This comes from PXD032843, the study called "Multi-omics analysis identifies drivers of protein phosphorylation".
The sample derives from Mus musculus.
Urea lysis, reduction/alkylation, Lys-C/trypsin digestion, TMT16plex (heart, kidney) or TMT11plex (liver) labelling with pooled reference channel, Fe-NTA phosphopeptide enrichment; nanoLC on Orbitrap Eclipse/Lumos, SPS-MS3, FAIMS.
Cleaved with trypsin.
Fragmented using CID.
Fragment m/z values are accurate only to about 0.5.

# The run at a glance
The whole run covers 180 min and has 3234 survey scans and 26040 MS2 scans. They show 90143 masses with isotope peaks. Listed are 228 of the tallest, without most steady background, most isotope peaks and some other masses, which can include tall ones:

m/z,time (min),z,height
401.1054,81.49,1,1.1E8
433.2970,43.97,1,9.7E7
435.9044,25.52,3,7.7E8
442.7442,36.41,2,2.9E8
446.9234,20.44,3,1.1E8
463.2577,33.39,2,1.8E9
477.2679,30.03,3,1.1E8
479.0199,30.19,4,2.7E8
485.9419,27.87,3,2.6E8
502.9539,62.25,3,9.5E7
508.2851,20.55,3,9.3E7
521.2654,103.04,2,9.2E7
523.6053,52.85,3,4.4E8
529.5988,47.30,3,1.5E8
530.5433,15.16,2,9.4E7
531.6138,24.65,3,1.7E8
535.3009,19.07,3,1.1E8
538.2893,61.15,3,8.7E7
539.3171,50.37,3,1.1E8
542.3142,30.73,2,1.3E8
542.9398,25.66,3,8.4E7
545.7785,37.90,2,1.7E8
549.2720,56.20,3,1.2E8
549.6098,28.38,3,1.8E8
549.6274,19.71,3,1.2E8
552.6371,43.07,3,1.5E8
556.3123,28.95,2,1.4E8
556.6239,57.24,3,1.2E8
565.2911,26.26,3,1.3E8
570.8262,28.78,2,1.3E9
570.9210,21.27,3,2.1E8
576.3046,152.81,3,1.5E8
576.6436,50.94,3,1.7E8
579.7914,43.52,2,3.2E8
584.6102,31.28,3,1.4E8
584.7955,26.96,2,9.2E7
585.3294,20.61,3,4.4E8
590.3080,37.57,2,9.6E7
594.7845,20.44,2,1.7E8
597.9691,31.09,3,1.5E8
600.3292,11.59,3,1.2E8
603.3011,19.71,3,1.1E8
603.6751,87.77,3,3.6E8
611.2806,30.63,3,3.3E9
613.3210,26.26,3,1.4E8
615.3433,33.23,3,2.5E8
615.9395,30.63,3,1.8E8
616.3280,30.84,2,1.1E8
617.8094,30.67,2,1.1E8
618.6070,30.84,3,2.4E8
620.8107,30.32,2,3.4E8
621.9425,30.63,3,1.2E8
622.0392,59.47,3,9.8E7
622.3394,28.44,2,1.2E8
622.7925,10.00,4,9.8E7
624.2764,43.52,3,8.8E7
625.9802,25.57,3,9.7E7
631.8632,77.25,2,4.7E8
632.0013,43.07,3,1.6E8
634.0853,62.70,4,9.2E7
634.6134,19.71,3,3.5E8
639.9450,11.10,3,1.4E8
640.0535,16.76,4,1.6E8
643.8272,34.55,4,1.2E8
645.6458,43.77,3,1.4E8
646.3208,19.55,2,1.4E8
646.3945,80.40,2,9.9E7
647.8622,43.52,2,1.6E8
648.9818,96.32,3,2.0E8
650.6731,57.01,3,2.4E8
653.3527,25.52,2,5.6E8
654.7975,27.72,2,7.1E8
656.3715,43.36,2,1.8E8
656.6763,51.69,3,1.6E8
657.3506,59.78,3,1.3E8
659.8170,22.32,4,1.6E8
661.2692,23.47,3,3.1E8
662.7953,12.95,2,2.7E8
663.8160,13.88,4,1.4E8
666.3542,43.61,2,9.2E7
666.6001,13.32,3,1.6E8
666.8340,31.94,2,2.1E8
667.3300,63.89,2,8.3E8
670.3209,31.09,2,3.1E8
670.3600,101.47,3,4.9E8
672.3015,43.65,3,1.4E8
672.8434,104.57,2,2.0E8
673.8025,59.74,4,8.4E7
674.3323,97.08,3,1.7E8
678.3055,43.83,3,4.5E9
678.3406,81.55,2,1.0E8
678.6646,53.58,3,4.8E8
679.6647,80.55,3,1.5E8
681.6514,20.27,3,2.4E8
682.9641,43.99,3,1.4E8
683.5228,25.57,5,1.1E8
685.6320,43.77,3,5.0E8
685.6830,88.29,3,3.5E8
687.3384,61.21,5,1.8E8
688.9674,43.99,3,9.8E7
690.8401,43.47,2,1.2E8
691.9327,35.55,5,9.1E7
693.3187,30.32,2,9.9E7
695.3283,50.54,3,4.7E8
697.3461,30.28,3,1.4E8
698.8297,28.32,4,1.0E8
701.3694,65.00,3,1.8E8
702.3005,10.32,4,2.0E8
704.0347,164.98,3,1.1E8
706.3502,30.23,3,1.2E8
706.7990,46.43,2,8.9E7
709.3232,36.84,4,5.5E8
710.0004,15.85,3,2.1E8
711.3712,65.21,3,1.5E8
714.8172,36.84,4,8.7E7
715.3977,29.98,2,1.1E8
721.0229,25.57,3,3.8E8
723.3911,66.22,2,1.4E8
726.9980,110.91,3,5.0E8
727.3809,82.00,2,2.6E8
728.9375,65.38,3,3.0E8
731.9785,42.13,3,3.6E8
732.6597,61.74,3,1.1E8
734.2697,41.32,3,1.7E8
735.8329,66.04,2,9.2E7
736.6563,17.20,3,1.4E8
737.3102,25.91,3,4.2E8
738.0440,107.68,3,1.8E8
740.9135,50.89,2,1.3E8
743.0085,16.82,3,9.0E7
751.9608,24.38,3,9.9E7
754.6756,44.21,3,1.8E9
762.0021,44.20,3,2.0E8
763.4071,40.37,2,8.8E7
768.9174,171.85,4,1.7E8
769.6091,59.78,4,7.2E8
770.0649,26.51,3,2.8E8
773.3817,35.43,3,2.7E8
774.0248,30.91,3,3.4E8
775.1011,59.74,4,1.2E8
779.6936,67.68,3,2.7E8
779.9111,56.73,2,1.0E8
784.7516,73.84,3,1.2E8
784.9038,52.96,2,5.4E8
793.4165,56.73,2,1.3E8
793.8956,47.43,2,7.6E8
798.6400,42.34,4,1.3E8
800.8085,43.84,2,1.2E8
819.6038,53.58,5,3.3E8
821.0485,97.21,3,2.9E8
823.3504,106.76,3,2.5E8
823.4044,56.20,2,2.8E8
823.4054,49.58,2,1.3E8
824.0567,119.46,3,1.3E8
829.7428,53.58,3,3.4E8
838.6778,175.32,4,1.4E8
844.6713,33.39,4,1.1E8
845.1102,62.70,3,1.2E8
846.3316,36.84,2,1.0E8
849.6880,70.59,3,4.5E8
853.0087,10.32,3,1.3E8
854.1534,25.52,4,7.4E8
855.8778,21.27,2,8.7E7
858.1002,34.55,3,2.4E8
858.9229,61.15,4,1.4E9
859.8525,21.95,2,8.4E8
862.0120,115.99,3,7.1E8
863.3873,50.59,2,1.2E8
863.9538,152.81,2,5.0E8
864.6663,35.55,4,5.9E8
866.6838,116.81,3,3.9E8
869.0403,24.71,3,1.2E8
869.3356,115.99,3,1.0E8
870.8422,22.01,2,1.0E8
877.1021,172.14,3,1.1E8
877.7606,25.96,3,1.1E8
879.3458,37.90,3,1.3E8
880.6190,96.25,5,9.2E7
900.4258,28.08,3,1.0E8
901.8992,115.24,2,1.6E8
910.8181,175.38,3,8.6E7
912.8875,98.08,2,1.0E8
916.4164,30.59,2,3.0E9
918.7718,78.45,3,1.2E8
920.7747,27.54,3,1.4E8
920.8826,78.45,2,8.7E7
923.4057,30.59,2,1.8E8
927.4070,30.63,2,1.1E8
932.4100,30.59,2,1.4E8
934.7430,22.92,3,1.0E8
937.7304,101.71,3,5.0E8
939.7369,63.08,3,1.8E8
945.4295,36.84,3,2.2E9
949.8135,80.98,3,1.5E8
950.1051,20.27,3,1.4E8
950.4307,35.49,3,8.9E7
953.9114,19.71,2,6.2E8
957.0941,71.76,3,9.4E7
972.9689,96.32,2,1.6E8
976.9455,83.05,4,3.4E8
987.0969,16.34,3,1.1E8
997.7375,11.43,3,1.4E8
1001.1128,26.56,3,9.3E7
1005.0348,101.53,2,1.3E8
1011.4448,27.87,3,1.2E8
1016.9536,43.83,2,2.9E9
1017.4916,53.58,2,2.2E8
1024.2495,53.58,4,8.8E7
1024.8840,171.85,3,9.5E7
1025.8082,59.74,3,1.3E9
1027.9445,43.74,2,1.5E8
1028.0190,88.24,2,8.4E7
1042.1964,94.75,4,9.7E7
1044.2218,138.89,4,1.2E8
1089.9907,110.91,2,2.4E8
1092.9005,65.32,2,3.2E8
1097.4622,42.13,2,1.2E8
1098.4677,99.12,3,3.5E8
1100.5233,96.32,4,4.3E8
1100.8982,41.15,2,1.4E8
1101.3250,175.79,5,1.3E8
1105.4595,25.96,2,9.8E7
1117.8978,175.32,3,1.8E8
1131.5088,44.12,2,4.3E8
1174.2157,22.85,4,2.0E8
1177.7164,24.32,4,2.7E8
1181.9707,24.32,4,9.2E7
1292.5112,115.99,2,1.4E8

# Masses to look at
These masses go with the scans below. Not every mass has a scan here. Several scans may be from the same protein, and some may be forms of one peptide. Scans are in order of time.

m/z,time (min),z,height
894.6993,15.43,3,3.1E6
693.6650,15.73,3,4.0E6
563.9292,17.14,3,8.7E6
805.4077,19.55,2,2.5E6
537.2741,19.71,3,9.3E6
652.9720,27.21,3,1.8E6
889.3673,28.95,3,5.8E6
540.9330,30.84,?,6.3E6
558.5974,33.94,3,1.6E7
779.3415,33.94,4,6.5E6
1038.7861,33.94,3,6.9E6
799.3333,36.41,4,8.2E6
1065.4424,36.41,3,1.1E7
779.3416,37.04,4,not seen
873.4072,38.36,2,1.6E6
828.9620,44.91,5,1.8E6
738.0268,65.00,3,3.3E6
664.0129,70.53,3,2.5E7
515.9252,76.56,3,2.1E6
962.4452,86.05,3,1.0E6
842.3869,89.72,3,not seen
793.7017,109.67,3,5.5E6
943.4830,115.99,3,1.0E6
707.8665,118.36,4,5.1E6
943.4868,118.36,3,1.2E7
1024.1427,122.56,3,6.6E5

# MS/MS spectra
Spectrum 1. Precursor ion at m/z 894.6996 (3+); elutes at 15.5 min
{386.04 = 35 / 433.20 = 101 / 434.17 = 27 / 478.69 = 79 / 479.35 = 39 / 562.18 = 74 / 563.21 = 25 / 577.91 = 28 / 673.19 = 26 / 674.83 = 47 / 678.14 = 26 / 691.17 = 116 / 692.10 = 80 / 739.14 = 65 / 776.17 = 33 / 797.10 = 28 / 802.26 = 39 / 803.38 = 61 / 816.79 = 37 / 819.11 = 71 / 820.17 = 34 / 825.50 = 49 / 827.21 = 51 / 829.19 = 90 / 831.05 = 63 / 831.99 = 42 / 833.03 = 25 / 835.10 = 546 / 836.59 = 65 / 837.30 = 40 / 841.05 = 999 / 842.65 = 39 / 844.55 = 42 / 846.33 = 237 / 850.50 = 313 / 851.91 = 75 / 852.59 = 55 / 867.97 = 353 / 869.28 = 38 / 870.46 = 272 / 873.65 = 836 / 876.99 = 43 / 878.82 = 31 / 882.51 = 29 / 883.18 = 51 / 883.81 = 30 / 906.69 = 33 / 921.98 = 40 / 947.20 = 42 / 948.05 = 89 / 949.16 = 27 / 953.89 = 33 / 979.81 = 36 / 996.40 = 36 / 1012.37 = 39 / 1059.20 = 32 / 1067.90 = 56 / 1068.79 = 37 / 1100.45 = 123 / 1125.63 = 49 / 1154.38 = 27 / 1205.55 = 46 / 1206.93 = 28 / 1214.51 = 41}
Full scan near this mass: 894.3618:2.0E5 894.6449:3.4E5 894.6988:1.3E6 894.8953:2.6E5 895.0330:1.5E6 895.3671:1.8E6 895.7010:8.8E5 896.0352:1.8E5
Explained peaks: b(2)-98 386.04, y(2) 433.20, y(2) isotope 434.17, y(3) 562.18, y(3) isotope 563.21, b(4)-98 678.14, y(4) 691.17, b(4) 776.17, y(11)^2+ 803.38, y(5) 819.11, y(5) isotope 820.17, y(12)^2+ 867.97, b(13)-98^2+ 883.18, b(14)-98^2+ 947.20, b(6) 948.05, b(6) isotope 949.16, y(14)^2+ 953.89, b(7)-18 1059.20
Candidates, best first: {"(+229.16)-SS(+79.97)YEGDEEEEM(+15.99)DHQEEGK(+229.16)": 0.60, "(+229.16)-S(+79.97)SYEGDEEEEM(+15.99)DHQEEGK(+229.16)": 0.35}
Localization is not certain.
Protein: Ubiquitin carboxyl-terminal hydrolase 4 (Usp4, P35123)

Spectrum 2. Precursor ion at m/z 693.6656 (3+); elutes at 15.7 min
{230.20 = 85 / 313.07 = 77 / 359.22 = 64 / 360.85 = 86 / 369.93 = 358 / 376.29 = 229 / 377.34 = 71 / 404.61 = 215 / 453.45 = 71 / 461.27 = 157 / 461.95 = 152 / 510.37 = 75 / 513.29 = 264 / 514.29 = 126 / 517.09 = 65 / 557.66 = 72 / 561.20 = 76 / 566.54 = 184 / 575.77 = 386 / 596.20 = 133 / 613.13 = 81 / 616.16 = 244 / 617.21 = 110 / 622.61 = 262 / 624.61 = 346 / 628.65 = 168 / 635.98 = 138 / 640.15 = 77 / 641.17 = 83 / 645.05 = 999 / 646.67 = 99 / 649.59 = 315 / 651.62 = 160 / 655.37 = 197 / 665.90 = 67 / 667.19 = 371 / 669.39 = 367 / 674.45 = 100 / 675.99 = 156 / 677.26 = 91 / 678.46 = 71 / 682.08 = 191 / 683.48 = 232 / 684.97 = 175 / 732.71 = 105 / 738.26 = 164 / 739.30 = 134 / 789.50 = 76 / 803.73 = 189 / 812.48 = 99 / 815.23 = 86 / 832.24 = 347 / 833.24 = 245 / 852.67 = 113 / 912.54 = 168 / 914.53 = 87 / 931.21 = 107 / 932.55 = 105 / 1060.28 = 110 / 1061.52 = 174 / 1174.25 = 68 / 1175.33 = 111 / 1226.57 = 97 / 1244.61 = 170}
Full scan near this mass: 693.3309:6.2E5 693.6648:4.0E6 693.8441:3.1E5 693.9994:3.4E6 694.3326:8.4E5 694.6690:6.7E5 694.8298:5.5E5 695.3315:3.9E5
Explained peaks: y(4)^2+ 369.93, y(1) 376.29, y(1) isotope 377.34, y(5)^2+ 453.45, y(6)-98^2+ 461.27, y(6)^2+ 510.37, y(2) 513.29, y(8)-98^2+ 575.77, b(4) 616.16, b(4) isotope 617.21, y(8)^2+ 624.61, y(3) 641.17, y(9)^2+ 682.08, y(10)-98^2+ 683.48, y(10)^2+ 732.71, y(4) 738.26, b(6) 832.24, b(7) 931.21, b(8) 1060.28, b(9) 1174.25
Candidates, best first: {"(+229.16)-EAADTDVENS(+79.97)PQHK(+229.16)": 0.99}
Protein: PIN2/TERF1-interacting telomerase inhibitor 1 (Pinx1, Q9CZX5)

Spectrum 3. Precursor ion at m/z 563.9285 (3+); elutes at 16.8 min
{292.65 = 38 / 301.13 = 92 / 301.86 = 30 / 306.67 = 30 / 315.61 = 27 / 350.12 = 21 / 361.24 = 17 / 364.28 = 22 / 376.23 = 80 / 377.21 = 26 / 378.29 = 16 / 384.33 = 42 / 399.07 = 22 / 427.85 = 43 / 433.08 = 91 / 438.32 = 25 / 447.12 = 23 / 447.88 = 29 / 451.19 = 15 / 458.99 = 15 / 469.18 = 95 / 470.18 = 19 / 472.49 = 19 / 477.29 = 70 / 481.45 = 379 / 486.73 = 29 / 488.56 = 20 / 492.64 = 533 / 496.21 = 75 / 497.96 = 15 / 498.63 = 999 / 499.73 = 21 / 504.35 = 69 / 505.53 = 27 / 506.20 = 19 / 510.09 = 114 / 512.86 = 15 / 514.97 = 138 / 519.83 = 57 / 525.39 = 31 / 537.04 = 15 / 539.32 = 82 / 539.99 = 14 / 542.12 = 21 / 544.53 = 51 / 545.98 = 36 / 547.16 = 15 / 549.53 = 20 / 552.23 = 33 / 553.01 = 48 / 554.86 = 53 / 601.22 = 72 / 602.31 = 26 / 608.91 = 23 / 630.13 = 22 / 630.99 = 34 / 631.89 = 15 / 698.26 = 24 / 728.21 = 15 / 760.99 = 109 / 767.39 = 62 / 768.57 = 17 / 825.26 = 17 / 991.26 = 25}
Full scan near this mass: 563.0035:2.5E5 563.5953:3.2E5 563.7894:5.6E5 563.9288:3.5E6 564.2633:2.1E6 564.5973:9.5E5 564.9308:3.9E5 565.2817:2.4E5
Explained peaks: y(3)^2+ 301.13, b(5)-98^2+ 364.28, y(1) 376.23, y(5)^2+ or y(6)-98^2+ 433.08, y(7)-98^2+ or y(6)^2+ 481.45, b(7)-98^2+ 496.21, y(2) 504.35, y(2) isotope 505.53, y(3) 601.22, y(3) isotope 602.31, b(4)-98 630.13, y(5)-98 767.39, y(5)-98 isotope 768.57, b(5) 825.26, b(7)-98 991.26
Candidates, best first: {"(+229.16)-M(+15.99)SS(+79.97)PPPS(+79.97)PQK(+229.16)": 0.75, "(+229.16)-M(+15.99)S(+79.97)SPPPS(+79.97)PQK(+229.16)": 0.25}
Localization is not certain.
Protein: Fibronectin type-III domain-containing protein 3A (Fndc3a, Q8BX90)

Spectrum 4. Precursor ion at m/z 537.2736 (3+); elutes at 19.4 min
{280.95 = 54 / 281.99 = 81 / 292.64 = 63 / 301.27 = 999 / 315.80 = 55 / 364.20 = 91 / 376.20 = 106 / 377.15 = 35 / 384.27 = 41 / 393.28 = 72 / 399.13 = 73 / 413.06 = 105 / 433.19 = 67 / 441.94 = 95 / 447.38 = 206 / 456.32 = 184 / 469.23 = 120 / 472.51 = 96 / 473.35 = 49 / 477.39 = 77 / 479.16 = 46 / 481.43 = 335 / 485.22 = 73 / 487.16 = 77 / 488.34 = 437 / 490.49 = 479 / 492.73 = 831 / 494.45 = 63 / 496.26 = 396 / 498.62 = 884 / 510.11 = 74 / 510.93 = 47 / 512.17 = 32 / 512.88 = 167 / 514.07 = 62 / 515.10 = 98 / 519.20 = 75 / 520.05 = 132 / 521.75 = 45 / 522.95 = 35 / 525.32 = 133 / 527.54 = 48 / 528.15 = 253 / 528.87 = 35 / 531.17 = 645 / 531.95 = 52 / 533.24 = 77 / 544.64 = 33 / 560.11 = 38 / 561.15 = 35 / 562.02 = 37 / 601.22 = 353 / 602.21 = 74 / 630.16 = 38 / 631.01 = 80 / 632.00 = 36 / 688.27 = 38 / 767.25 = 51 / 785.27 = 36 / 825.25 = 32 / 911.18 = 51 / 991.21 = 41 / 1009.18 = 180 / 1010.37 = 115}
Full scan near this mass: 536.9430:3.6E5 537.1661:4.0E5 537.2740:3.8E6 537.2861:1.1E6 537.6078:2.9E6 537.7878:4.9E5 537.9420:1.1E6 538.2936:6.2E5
Explained peaks: y(3)^2+ 301.27, b(5)-98^2+ 364.20, y(1) 376.20, y(5)^2+ 393.28, b(5)^2+ or b(6)-98^2+ 413.06, y(6)^2+ 441.94, b(7)-98^2+ 456.32, y(7)^2+ 490.49, b(7)-18^2+ 496.26, p-18^3+ 531.17, b(3)-98 533.24, y(3) 601.22, y(3) isotope 602.21, b(4)-98 630.16, b(3) 631.01, b(3) isotope 632.00, y(4) 688.27, y(5) 785.27, b(5) 825.25, b(7) 1009.18, b(7) isotope 1010.37
Candidates, best first: {"(+229.16)-M(+15.99)SS(+79.97)PPPSPQK(+229.16)": 0.75, "(+229.16)-M(+15.99)S(+79.97)SPPPSPQK(+229.16)": 0.25}
Localization is not certain.
Protein: Fibronectin type-III domain-containing protein 3A (Fndc3a, Q8BX90)

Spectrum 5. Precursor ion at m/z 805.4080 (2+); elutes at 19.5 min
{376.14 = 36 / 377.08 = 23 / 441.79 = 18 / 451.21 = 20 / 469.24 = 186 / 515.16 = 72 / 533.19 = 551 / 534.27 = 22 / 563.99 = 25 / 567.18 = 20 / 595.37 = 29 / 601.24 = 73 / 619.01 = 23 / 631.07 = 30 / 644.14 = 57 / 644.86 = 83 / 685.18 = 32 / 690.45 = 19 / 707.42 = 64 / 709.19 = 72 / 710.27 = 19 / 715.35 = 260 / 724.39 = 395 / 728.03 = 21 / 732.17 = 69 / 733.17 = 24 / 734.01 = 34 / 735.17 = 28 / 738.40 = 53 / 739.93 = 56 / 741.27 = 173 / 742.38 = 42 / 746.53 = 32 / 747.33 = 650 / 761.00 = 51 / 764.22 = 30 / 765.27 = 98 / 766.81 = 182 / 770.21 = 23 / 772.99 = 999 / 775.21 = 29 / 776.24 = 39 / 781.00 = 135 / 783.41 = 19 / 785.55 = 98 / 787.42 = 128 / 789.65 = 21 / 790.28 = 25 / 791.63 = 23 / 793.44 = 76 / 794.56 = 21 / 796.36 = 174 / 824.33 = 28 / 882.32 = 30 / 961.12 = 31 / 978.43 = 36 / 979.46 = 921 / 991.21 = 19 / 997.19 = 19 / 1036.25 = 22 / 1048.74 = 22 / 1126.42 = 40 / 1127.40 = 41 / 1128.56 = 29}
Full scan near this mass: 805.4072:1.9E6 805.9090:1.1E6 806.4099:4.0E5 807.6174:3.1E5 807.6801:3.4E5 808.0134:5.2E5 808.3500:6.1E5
Explained peaks: y(1) 376.14, b(3)-98 533.19, b(3)-98 isotope 534.27, y(3) 601.24, b(3) 631.07, y(5) 785.55, p-18^2+ 796.36, b(6)-98 824.33, y(6) 882.32, y(7) 979.46
Candidates, best first: {"(+229.16)-M(+15.99)SS(+79.97)PPPSPQK(+229.16)": 0.80, "(+229.16)-M(+15.99)S(+79.97)SPPPSPQK(+229.16)": 0.15}
Localization is not certain.
Protein: Fibronectin type-III domain-containing protein 3A (Fndc3a, Q8BX90)

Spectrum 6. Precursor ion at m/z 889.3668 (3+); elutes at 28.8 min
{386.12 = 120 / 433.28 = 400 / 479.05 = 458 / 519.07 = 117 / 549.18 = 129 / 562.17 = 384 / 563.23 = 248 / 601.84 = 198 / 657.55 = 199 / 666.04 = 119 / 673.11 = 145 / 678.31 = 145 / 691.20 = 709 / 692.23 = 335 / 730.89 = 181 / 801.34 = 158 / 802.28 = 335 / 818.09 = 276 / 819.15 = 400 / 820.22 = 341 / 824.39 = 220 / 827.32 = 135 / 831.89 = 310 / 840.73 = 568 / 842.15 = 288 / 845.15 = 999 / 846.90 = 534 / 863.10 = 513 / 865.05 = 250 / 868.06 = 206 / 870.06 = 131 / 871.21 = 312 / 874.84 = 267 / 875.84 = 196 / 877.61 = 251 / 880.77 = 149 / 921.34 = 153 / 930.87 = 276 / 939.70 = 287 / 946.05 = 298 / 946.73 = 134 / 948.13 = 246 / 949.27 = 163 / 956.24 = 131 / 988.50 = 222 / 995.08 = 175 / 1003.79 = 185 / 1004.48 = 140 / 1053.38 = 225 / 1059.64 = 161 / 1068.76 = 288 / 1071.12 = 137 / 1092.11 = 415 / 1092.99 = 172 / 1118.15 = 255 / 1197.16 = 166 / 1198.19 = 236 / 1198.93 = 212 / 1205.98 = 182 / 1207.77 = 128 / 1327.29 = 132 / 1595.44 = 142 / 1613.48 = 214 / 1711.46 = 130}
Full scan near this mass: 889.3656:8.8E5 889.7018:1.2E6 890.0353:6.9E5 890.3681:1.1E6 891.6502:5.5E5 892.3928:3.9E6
Explained peaks: b(2)-98 386.12, y(2) 433.28, y(6)^2+ 479.05, b(3)-98 549.18, y(3) 562.17, y(8)^2+ 601.84, y(9)^2+ 666.04, b(4)-98 678.31, y(4) 691.20, y(4) isotope 692.23, y(10)^2+ 730.89, y(5)-18 801.34, y(5)-17 802.28, y(5) 819.15, b(12)-18^2+ 846.90, y(14)^2+ 946.05, b(6) 948.13, b(6) isotope 949.27, y(6) 956.24, b(14)^2+ 988.50, b(15)-98^2+ 1003.79, b(16)-98^2+ 1068.76, y(16)^2+ 1092.11, b(11) 1595.44
Candidates, best first: {"(+229.16)-SS(+79.97)YEGDEEEEMDHQEEGK(+229.16)": 0.70, "(+229.16)-S(+79.97)SYEGDEEEEMDHQEEGK(+229.16)": 0.30}
Localization is not certain.
Protein: Ubiquitin carboxyl-terminal hydrolase 4 (Usp4, P35123)

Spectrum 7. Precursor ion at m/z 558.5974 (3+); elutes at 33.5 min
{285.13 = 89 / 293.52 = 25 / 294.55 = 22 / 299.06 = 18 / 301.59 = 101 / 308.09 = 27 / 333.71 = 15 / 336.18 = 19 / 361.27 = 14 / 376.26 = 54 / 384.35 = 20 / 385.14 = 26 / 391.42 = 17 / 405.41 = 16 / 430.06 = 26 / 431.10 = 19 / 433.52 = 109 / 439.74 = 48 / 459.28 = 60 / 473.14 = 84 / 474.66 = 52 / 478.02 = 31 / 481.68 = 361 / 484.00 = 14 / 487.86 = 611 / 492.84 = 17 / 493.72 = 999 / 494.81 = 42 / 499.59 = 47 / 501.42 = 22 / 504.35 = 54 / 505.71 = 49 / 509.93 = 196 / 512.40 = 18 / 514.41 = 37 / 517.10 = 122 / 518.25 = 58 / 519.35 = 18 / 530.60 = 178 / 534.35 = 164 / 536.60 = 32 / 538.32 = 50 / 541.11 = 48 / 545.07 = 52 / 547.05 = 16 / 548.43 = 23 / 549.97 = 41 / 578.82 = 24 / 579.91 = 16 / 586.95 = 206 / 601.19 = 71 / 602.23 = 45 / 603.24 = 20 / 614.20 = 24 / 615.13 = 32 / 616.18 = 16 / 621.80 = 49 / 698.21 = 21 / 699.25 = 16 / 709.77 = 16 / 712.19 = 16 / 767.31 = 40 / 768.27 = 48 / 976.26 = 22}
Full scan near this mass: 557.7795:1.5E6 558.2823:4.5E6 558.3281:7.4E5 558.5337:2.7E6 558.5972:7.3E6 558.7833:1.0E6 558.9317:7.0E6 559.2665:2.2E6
Explained peaks: y(3)^2+ 301.59, y(1) 376.26, y(5)-98^2+ 384.35, y(5)^2+ 433.52, y(6)-17^2+ or y(6)-18^2+ 473.14, y(6)^2+ 481.68, y(2) 504.35, b(3)-98 517.10, y(7)^2+ 530.60, b(4)-98 614.20, b(3) 615.13, b(3) isotope 616.18, y(4) 768.27
Candidates, best first: {"(+229.16)-MS(+79.97)SPPPS(+79.97)PQK(+229.16)": 0.65, "(+229.16)-MSS(+79.97)PPPS(+79.97)PQK(+229.16)": 0.35}
Localization is not certain.
Protein: Fibronectin type-III domain-containing protein 3A (Fndc3a, Q8BX90)

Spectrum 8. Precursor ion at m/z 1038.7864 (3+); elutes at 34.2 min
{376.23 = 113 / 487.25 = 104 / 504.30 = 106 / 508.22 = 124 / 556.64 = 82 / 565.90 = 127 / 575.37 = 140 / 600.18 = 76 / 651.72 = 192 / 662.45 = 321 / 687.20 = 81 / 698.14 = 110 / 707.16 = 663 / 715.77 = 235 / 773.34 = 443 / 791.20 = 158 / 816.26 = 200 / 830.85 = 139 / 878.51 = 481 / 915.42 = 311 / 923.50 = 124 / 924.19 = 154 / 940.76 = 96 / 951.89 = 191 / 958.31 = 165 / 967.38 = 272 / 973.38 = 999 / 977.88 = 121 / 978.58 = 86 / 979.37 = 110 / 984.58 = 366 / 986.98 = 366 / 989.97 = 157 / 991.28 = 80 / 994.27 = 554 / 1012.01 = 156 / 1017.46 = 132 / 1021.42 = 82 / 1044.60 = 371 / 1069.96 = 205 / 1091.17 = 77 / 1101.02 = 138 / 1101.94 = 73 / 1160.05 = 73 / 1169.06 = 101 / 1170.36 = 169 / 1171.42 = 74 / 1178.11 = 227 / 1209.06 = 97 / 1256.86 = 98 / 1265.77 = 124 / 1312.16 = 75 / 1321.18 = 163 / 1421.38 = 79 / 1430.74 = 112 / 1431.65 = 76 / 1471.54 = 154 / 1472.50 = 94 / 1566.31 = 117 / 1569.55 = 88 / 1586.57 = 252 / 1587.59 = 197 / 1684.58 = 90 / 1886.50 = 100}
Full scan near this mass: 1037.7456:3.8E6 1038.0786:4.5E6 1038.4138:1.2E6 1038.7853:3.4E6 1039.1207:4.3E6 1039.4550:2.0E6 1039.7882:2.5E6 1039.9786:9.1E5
Explained peaks: y(1) 376.23, b(2) 487.25, y(2) 504.30, y(7)^2+ 508.22, y(8)^2+ 565.90, y(3) 575.37, b(3) 600.18, y(10)^2+ 651.72, y(4) 662.45, b(4) 687.20, y(11)^2+ 715.77, y(12)^2+ 773.34, y(5) 791.20, b(5) 816.26, y(13)^2+ 830.85, y(6) 878.51, b(6) 915.42, y(15)^2+ 924.19, y(16)-98^2+ 958.31, y(17)-98^2+ 986.98, b(7) 1044.60, b(18)-98^2+ 1069.96, b(20)-98^2+ 1178.11, y(21)-98^2+ 1209.06, b(22)-98^2+ 1256.86, y(22)-98^2+ 1265.77, b(23)-98^2+ 1321.18, y(11) 1430.74, y(11) isotope 1431.65, b(12) 1569.55, b(13) 1684.58
Candidates, best first: {"(+229.16)-EQLSEVEGS(+79.97)GEDDQGDDHSESAQK(+229.16)": 0.99}
Protein: Ubiquitin carboxyl-terminal hydrolase 4 (Usp4, P35123)

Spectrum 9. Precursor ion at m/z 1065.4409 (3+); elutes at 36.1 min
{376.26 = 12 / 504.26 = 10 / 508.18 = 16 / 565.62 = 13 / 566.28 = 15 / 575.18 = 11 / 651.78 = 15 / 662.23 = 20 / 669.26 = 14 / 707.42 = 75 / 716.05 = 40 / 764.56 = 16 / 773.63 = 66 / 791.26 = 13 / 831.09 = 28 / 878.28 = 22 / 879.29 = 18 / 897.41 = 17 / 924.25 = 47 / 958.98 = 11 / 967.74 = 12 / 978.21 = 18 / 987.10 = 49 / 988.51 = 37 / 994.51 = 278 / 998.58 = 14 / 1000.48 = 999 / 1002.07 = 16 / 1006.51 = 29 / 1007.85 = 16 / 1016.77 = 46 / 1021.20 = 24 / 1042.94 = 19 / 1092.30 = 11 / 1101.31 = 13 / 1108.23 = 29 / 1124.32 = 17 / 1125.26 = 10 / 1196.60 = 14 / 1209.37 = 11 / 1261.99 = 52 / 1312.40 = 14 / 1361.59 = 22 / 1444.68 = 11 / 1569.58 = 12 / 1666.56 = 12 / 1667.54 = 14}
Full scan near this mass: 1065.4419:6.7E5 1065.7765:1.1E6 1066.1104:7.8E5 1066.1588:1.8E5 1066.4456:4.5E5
Against scan 8, this peptide measures about 79.96 Da heavier. The peaks in common include that scan's y(4), y(11)^2+, y(12)^2+, y(13)^2+ and y(15)^2+.
Explained peaks: y(4) 662.23, y(11)^2+ 716.05, y(12)^2+ 773.63, y(13)^2+ 831.09, y(15)^2+ 924.25, y(17)-98^2+ 987.10, b(13)-98 1666.56, b(13)-98 isotope 1667.54
Candidates, best first: {"(+229.16)-EQLS(+79.97)EVEGS(+79.97)GEDDQGDDHSESAQK(+229.16)": 0.99}
Protein: Ubiquitin carboxyl-terminal hydrolase 4 (Usp4, P35123)

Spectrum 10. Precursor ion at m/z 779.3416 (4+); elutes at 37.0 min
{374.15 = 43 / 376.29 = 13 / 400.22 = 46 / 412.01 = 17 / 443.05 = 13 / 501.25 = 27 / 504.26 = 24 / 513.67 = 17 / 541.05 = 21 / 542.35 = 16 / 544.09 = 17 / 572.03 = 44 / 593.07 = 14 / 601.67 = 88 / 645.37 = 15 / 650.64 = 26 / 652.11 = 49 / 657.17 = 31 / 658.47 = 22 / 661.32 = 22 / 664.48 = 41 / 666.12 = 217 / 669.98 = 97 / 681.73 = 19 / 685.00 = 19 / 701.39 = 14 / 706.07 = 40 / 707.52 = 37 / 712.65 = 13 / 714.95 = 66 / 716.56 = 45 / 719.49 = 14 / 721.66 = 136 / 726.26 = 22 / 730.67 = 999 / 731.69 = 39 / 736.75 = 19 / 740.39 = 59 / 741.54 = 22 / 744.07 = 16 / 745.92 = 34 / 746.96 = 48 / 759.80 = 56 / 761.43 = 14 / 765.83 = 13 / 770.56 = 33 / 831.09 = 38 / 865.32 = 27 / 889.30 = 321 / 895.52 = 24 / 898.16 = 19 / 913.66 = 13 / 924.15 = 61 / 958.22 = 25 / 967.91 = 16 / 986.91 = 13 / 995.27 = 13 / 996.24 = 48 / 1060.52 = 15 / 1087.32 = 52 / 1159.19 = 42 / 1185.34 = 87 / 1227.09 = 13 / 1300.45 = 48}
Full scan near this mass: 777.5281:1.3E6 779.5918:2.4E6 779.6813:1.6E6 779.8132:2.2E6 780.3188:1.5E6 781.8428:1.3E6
The same neutral mass as scan 8, at another charge, but 3 min later. A modification may sit on another residue here, which would move the fragments between the two sites. Shared peaks include that scan's y(2), y(13)^2+ and y(15)^2+.
Explained peaks: y(2) 504.26, y(13)^2+ 831.09, y(14)^2+ 895.52, y(15)^2+ 924.15, y(17)^2+ 996.24
Candidates, best first: {"(+229.16)-EQLS(+79.97)EVEGSGEDDQGDDHSESAQK(+229.16)": 0.80, "(+229.16)-EQLSEVEGS(+79.97)GEDDQGDDHSESAQK(+229.16)": 0.10}
Localization is not certain.
Protein: Ubiquitin carboxyl-terminal hydrolase 4 (Usp4, P35123)

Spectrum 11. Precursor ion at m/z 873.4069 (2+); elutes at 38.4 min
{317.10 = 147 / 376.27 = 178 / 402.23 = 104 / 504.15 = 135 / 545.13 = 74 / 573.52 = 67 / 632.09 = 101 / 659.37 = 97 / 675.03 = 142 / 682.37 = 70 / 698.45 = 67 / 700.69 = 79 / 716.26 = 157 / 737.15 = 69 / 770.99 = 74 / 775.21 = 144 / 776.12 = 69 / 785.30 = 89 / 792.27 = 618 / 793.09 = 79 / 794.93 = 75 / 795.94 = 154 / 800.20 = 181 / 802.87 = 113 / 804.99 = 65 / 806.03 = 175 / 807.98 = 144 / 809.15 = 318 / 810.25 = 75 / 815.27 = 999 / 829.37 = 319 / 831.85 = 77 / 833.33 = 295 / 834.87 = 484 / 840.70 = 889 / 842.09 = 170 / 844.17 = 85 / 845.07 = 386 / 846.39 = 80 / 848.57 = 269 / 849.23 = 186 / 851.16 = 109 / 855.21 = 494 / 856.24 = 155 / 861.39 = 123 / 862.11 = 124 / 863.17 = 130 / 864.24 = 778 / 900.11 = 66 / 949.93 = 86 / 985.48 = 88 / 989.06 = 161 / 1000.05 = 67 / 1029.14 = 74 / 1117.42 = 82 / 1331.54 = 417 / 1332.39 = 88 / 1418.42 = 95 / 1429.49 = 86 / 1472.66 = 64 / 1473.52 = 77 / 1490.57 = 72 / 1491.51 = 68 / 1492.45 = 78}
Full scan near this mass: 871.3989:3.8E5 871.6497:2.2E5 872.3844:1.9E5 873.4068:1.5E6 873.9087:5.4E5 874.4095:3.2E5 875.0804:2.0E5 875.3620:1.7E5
Explained peaks: b(1) 317.10, y(3) 402.23, y(5) 659.37, b(6)-18 698.45, b(6) 716.26, y(7)-98 785.30, b(7)-17 846.39, p-18^2+ 864.24, b(10)-98 1117.42, y(13)-98 1331.54, y(13) 1429.49, b(13)-98 1473.52
Candidates, best first: {"(+229.16)-SPSGSAFGS(+79.97)QENLR": 0.95}
Protein: Dedicator of cytokinesis protein 7 (Dock7, Q8R1A4)

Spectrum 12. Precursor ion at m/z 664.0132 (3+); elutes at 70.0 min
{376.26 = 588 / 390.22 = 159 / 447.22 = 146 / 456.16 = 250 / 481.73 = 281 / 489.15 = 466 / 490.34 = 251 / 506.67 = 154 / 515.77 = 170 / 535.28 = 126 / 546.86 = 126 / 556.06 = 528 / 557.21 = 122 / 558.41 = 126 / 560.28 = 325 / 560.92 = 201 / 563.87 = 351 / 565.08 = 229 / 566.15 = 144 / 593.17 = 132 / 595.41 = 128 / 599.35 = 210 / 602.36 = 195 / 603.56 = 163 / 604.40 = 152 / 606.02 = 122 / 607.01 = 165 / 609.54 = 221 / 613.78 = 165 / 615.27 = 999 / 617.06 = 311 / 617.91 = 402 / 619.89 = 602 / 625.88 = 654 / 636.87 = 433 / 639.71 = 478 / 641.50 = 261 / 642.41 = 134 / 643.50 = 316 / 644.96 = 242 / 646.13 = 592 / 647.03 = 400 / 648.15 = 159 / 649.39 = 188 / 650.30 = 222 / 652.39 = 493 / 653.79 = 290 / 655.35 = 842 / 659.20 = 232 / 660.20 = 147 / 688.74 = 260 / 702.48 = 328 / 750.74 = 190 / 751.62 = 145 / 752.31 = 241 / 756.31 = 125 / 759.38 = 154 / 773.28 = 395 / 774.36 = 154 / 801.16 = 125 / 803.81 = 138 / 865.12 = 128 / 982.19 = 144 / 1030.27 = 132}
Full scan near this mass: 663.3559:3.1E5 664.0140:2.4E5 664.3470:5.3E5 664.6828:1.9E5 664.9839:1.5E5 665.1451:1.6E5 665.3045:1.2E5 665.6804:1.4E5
Explained peaks: y(1) or y(8)^3+ 376.26, b(1) 390.22, y(2) 489.15, b(3)-98 556.06, b(3)-98 isotope 557.21, b(8)-98^2+ 560.28, y(8)^2+ 563.87, y(3) 602.36, b(9)-98^2+ 617.06, a(3) 625.88, y(4) 659.20, b(11)-98^2+ 702.48, y(11)^2+ 752.31, y(5)-17 756.31, y(5) 773.28, y(5) isotope 774.36
Candidates, best first: {"(+229.16)-C(+57.02)PS(+79.97)PISEHNGLIK(+229.16)": 0.80, "(+229.16)-C(+57.02)PSPIS(+79.97)EHNGLIK(+229.16)": 0.20}
Localization is not certain.
Protein: Fibronectin type-III domain-containing protein 3A (Fndc3a, Q8BX90)

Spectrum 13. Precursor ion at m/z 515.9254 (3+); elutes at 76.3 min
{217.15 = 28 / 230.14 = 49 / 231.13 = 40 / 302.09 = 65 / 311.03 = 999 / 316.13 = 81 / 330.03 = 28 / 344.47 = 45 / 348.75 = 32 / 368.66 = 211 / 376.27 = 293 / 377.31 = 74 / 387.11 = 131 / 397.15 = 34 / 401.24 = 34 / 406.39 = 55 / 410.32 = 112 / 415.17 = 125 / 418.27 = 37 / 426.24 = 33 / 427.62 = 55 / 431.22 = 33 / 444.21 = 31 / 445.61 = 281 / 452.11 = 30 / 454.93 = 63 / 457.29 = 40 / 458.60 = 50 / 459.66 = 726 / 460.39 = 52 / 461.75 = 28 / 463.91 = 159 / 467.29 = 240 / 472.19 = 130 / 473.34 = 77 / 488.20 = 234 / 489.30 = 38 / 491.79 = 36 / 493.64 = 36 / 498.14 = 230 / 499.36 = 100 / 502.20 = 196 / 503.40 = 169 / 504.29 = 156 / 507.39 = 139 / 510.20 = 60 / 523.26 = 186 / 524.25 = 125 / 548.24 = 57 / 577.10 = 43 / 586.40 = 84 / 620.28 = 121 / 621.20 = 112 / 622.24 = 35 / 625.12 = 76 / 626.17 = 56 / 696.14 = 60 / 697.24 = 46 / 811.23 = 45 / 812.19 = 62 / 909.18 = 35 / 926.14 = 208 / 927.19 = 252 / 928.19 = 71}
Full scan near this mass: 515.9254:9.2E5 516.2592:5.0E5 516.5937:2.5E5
Explained peaks: y(3)^2+ 311.03, y(4)^2+ 368.66, y(1) 376.27, y(1) isotope 377.31, b(6)^2+ 463.91, y(2) 523.26, y(3) 620.28, b(3) 625.12, b(4) 696.14, b(5) 811.23, b(6) 926.14
Candidates, best first: {"(+229.16)-S(+79.97)VEADDPFK(+229.16)": 0.85, "anything else": 0.15}
Protein: SPARC-related modular calcium-binding protein 1 (Smoc1, Q8BLY1)

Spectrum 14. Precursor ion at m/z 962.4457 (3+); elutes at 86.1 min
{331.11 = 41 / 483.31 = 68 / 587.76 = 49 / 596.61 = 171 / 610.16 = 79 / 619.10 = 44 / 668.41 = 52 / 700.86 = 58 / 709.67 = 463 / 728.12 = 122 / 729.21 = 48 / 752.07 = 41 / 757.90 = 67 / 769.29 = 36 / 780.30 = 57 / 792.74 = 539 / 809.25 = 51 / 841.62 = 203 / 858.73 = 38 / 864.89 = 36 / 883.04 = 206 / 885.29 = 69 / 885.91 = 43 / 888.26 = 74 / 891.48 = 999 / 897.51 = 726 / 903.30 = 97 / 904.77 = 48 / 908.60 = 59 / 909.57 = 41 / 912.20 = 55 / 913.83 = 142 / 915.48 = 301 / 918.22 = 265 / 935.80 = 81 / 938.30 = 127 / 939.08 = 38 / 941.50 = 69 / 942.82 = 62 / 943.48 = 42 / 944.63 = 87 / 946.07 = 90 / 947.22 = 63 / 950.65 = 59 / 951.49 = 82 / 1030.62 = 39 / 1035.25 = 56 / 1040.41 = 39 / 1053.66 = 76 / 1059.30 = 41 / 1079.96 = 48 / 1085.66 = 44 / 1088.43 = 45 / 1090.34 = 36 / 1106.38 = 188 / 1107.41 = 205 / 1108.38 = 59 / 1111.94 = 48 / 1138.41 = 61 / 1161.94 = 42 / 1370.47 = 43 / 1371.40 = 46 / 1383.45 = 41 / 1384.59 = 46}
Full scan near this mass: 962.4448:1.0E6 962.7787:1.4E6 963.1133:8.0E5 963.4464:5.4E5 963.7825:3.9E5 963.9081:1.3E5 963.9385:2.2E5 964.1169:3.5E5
Explained peaks: y(10)^2+ 668.41, y(11)^2+ 752.07, b(5) 780.30, y(12)^2+ 809.25, y(6) 897.51, b(15)-98^2+ 946.07, b(7) 1040.41, b(17)^2+ 1111.94, y(18)^2+ 1138.41
Candidates, best first: {"(+229.16)-HQDGLPYIDDS(+79.97)PSSS(+79.97)PHLSSK(+229.16)": 0.55, "(+229.16)-HQDGLPYIDDS(+79.97)PS(+79.97)SSPHLSSK(+229.16)": 0.20, "(+229.16)-HQDGLPYIDDS(+79.97)PSS(+79.97)SPHLSSK(+229.16)": 0.10, "anything else": 0.15}
Localization is not certain.
Protein: Breakpoint cluster region protein (Bcr, Q6PAJ1)

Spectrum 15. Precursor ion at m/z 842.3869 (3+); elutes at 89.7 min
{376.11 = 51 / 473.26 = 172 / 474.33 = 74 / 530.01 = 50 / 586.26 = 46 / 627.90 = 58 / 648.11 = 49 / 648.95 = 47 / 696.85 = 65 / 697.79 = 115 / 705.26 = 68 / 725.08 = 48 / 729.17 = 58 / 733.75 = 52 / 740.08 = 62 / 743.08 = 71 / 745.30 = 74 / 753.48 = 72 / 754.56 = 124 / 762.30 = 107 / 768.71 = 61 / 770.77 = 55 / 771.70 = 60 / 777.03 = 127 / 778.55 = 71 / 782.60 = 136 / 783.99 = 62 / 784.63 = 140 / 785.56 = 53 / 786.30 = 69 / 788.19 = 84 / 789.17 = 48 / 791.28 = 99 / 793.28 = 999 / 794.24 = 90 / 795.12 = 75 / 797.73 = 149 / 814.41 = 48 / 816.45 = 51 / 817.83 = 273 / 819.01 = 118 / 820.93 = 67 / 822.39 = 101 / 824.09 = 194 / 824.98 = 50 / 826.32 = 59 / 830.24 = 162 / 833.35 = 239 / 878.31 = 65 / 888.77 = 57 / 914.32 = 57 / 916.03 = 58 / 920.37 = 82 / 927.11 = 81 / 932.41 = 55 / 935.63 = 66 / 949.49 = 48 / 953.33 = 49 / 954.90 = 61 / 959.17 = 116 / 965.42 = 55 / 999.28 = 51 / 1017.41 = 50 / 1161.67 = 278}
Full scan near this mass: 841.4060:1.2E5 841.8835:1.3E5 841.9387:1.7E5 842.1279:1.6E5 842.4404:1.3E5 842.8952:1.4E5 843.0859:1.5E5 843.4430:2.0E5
Explained peaks: no assignments
Candidates, best first: unassigned

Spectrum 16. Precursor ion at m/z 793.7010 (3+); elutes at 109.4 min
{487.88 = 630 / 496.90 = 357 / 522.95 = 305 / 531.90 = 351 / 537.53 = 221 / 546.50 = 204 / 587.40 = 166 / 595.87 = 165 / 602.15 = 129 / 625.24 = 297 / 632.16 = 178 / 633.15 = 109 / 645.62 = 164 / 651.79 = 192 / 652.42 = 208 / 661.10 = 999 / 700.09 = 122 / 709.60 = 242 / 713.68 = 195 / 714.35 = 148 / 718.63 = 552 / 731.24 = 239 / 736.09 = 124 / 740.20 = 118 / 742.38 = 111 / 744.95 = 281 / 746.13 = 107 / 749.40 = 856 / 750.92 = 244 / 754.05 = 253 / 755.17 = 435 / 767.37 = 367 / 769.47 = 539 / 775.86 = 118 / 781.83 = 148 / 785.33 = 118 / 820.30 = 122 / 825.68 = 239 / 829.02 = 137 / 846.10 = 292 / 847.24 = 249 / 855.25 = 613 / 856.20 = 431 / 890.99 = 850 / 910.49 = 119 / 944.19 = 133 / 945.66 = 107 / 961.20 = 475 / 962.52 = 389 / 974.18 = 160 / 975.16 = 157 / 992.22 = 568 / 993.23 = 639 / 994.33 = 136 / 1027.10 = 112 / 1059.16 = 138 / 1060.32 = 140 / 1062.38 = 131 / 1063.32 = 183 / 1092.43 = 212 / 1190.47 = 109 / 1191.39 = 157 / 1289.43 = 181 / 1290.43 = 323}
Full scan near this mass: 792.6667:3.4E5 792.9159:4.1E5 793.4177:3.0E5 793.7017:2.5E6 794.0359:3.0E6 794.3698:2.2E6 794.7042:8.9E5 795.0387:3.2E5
Explained peaks: y(8)^2+ 496.90, y(9)^2+ 546.50, b(8)-98^2+ 595.87, y(5) 625.24, b(3)-98 632.16, y(11)^2+ 661.10, b(10)-98^2+ 713.68, y(12)^2+ 718.63, b(4)-98 731.24, y(6)-18 736.09, y(6) 754.05, y(13)^2+ 775.86, y(14)^2+ 825.68, b(4) or b(12)-98^2+ 829.02, y(7) 855.25, y(7) isotope 856.20, b(13)-98^2+ 910.49, b(5) 944.19, b(6)-98 961.20, y(8) 992.22, b(6) 1059.16, b(7)-98 1062.38, b(8)-98 1190.47, b(9)-98 1289.43
Candidates, best first: {"(+229.16)-FWS(+79.97)VDDTQVHTEYSSLR": 0.98}
Protein: 4-hydroxyphenylpyruvate dioxygenase (Hpd, P49429)

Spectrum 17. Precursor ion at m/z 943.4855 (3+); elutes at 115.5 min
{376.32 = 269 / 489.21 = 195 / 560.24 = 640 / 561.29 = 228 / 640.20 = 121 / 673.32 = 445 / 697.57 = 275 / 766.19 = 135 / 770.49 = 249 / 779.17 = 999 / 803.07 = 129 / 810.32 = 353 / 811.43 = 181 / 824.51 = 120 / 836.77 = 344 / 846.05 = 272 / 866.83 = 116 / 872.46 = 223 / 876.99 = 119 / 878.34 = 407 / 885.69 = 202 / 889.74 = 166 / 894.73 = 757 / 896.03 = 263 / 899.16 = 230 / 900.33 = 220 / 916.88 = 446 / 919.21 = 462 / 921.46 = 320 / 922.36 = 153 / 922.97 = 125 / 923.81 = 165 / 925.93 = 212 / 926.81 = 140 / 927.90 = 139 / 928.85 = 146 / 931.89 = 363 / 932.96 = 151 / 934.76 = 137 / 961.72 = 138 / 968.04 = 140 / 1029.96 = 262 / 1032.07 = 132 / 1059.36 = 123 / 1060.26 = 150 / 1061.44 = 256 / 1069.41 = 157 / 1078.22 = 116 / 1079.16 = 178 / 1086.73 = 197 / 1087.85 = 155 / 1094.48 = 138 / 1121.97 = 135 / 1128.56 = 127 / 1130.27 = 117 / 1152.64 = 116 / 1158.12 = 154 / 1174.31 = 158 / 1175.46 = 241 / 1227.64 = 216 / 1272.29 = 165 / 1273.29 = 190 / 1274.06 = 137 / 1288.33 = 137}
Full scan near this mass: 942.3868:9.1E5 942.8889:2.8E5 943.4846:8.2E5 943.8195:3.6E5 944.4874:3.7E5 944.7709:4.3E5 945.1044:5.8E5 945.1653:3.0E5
Explained peaks: y(1) 376.32, y(2) 489.21, y(3) 560.24, y(3) isotope 561.29, y(11)^2+ 640.20, y(4) 673.32, y(12)^2+ 697.57, b(4) 766.19, y(13)^2+ 779.17, y(5) 810.32, y(5) isotope 811.43, y(14)^2+ 836.77, b(5)-17 878.34, y(6)-17 921.46, y(6)-17 isotope 922.36, y(17)^2+ 1032.07, b(7)-98 1059.36, b(17)^2+ 1078.22, y(8) 1094.48, y(19)^2+ 1152.64, b(8) 1272.29
Candidates, best first: {"(+229.16)-S(+79.97)QIQEYVDYNGGAGVQHIALK(+229.16)": 0.95}
Protein: 4-hydroxyphenylpyruvate dioxygenase (Hpd, P49429)

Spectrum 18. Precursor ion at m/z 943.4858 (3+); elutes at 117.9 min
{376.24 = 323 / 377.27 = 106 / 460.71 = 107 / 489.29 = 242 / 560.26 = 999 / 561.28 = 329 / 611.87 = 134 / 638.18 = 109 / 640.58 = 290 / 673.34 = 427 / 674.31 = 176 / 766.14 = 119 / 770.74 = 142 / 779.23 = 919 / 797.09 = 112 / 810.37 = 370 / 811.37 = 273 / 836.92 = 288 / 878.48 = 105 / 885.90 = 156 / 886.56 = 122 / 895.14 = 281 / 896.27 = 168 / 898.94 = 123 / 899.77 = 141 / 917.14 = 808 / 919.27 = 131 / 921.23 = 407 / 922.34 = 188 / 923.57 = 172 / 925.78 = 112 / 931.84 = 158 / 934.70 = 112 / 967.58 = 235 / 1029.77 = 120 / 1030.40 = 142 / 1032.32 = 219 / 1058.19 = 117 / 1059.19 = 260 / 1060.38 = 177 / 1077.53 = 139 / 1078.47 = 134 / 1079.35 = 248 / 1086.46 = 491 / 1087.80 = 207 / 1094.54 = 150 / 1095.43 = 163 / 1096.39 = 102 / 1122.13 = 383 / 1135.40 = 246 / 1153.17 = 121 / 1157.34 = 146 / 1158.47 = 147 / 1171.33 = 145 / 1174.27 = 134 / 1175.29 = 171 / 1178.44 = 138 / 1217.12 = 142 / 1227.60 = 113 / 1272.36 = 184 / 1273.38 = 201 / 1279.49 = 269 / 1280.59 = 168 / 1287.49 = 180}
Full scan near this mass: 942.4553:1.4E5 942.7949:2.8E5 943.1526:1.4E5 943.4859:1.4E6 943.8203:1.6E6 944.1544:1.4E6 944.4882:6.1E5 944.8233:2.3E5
The same precursor as scan 17, but 2 min later. Shared peaks include that scan's y(1), y(2), y(3), y(4), y(5), y(8), y(11)^2+ and y(13)^2+.
Explained peaks: y(1) 376.24, y(1) isotope 377.27, y(2) 489.29, y(3) 560.26, y(3) isotope 561.28, y(10)^2+ 611.87, b(3) 638.18, y(11)^2+ 640.58, y(4) 673.34, y(4) isotope 674.31, b(4) 766.14, y(13)^2+ 779.23, y(5) 810.37, y(15)^2+ 885.90, b(5) 895.14, y(16)^2+ 967.58, b(6) 1058.19, y(8)-17 1077.53, b(18)-98^2+ 1086.46, y(8) 1094.54, b(7) 1157.34, b(8) 1272.36, y(11) 1279.49, y(11) isotope 1280.59
Candidates, best first: {"(+229.16)-S(+79.97)QIQEYVDYNGGAGVQHIALK(+229.16)": 0.99}
Protein: 4-hydroxyphenylpyruvate dioxygenase (Hpd, P49429)

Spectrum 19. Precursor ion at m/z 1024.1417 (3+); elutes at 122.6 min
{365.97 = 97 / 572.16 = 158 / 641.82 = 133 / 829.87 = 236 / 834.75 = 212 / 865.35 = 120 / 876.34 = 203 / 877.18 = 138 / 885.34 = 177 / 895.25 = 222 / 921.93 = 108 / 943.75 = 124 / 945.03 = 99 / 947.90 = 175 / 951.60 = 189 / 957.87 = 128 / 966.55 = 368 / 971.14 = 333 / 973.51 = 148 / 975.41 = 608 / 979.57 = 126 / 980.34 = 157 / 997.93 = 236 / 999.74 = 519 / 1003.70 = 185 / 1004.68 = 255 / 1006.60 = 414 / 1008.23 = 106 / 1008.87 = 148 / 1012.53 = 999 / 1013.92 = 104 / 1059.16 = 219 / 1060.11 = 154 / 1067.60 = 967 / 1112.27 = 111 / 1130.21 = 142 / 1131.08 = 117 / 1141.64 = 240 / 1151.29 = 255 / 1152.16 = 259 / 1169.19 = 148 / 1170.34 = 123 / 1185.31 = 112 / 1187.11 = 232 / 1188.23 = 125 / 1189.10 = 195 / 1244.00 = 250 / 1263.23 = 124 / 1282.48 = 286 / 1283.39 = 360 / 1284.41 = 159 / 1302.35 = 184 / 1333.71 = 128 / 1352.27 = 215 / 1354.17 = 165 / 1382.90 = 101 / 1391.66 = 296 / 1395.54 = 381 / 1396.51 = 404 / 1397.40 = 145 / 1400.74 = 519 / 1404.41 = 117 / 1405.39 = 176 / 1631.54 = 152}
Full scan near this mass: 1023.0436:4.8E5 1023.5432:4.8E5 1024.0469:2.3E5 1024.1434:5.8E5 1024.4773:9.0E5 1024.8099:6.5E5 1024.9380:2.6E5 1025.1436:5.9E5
Explained peaks: y(5) 572.16, b(14)^2+ 834.75, b(15)-18^2+ 876.34, b(15)^2+ or b(7)-98 885.34, y(17)^2+ 895.25, b(17)-98^2+ 921.93, y(8) 945.03, y(18)^2+ 951.60, b(17)^2+ 971.14, b(18)^2+ 1006.60, y(9) 1059.16, y(9) isotope 1060.11, y(10) 1130.21, y(10) isotope 1131.08, b(9)-18 1151.29, b(9) or y(11)-18 1169.19, b(21)^2+ 1185.31, y(11) 1187.11, y(11) isotope 1188.23, b(10) 1282.48, b(11) 1395.54, b(11) isotope 1396.51
Candidates, best first: {"(+229.16)-LTLS(+79.97)GSDSVILGDTTNGANDEEDGQPR": 0.40, "(+229.16)-LTLSGS(+79.97)DSVILGDTTNGANDEEDGQPR": 0.20, "(+229.16)-LT(+79.97)LSGSDSVILGDTTNGANDEEDGQPR": 0.15, "(+229.16)-LTLSGSDS(+79.97)VILGDTTNGANDEEDGQPR": 0.10}
Localization is not certain.
Protein: Serine incorporator 3 (Serinc3, Q9QZI9)

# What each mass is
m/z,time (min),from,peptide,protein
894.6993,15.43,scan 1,(+229.16)-SS(+79.97)YEGDEEEEM(+15.99)DHQEEGK(+229.16) (site uncertain),Usp4
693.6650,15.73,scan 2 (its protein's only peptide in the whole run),(+229.16)-EAADTDVENS(+79.97)PQHK(+229.16),Pinx1 (rests on one peptide)
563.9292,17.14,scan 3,(+229.16)-M(+15.99)SS(+79.97)PPPS(+79.97)PQK(+229.16) (site uncertain),Fndc3a
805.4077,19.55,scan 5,(+229.16)-M(+15.99)SS(+79.97)PPPSPQK(+229.16) (site uncertain),Fndc3a
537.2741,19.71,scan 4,(+229.16)-M(+15.99)SS(+79.97)PPPSPQK(+229.16) (site uncertain),Fndc3a
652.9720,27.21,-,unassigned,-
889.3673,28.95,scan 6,(+229.16)-SS(+79.97)YEGDEEEEMDHQEEGK(+229.16) (site uncertain),Usp4
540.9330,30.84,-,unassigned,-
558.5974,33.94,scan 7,(+229.16)-MS(+79.97)SPPPS(+79.97)PQK(+229.16) (site uncertain),Fndc3a
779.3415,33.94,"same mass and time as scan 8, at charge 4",(+229.16)-EQLSEVEGS(+79.97)GEDDQGDDHSESAQK(+229.16),Usp4
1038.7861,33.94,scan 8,(+229.16)-EQLSEVEGS(+79.97)GEDDQGDDHSESAQK(+229.16),Usp4
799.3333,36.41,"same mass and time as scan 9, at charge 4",(+229.16)-EQLS(+79.97)EVEGS(+79.97)GEDDQGDDHSESAQK(+229.16),Usp4
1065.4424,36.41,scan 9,(+229.16)-EQLS(+79.97)EVEGS(+79.97)GEDDQGDDHSESAQK(+229.16),Usp4
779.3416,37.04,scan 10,(+229.16)-EQLS(+79.97)EVEGSGEDDQGDDHSESAQK(+229.16) (site uncertain),Usp4
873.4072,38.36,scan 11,(+229.16)-SPSGSAFGS(+79.97)QENLR,Dock7
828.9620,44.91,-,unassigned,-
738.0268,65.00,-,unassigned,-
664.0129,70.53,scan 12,(+229.16)-C(+57.02)PS(+79.97)PISEHNGLIK(+229.16) (site uncertain),Fndc3a
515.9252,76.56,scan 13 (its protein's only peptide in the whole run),(+229.16)-S(+79.97)VEADDPFK(+229.16),Smoc1 (rests on one peptide)
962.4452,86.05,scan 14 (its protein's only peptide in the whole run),(+229.16)-HQDGLPYIDDS(+79.97)PSSS(+79.97)PHLSSK(+229.16) (site uncertain),Bcr (rests on one peptide)
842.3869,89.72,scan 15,unassigned,-
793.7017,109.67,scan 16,(+229.16)-FWS(+79.97)VDDTQVHTEYSSLR,Hpd
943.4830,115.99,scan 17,(+229.16)-S(+79.97)QIQEYVDYNGGAGVQHIALK(+229.16),Hpd
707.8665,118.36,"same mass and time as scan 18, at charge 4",(+229.16)-S(+79.97)QIQEYVDYNGGAGVQHIALK(+229.16),Hpd
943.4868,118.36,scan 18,(+229.16)-S(+79.97)QIQEYVDYNGGAGVQHIALK(+229.16),Hpd
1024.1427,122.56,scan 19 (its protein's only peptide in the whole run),(+229.16)-LTLS(+79.97)GSDSVILGDTTNGANDEEDGQPR (site uncertain),Serinc3 (rests on one peptide)

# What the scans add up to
- Scans 1, 6, 8, 9 and 10: 2 peptides of Ubiquitin carboxyl-terminal hydrolase 4 (Usp4, P35123). These scans cover residues 654-695 of its 962 residues.
- Scans 3, 4, 5, 7 and 12: 2 peptides of Fibronectin type-III domain-containing protein 3A (Fndc3a, Q8BX90). These scans cover residues 201-223 of its 1198 residues.
- Scans 16, 17 and 18: 2 peptides of 4-hydroxyphenylpyruvate dioxygenase (Hpd, P49429). These scans cover residues 209-225 and 250-270 of its 393 residues.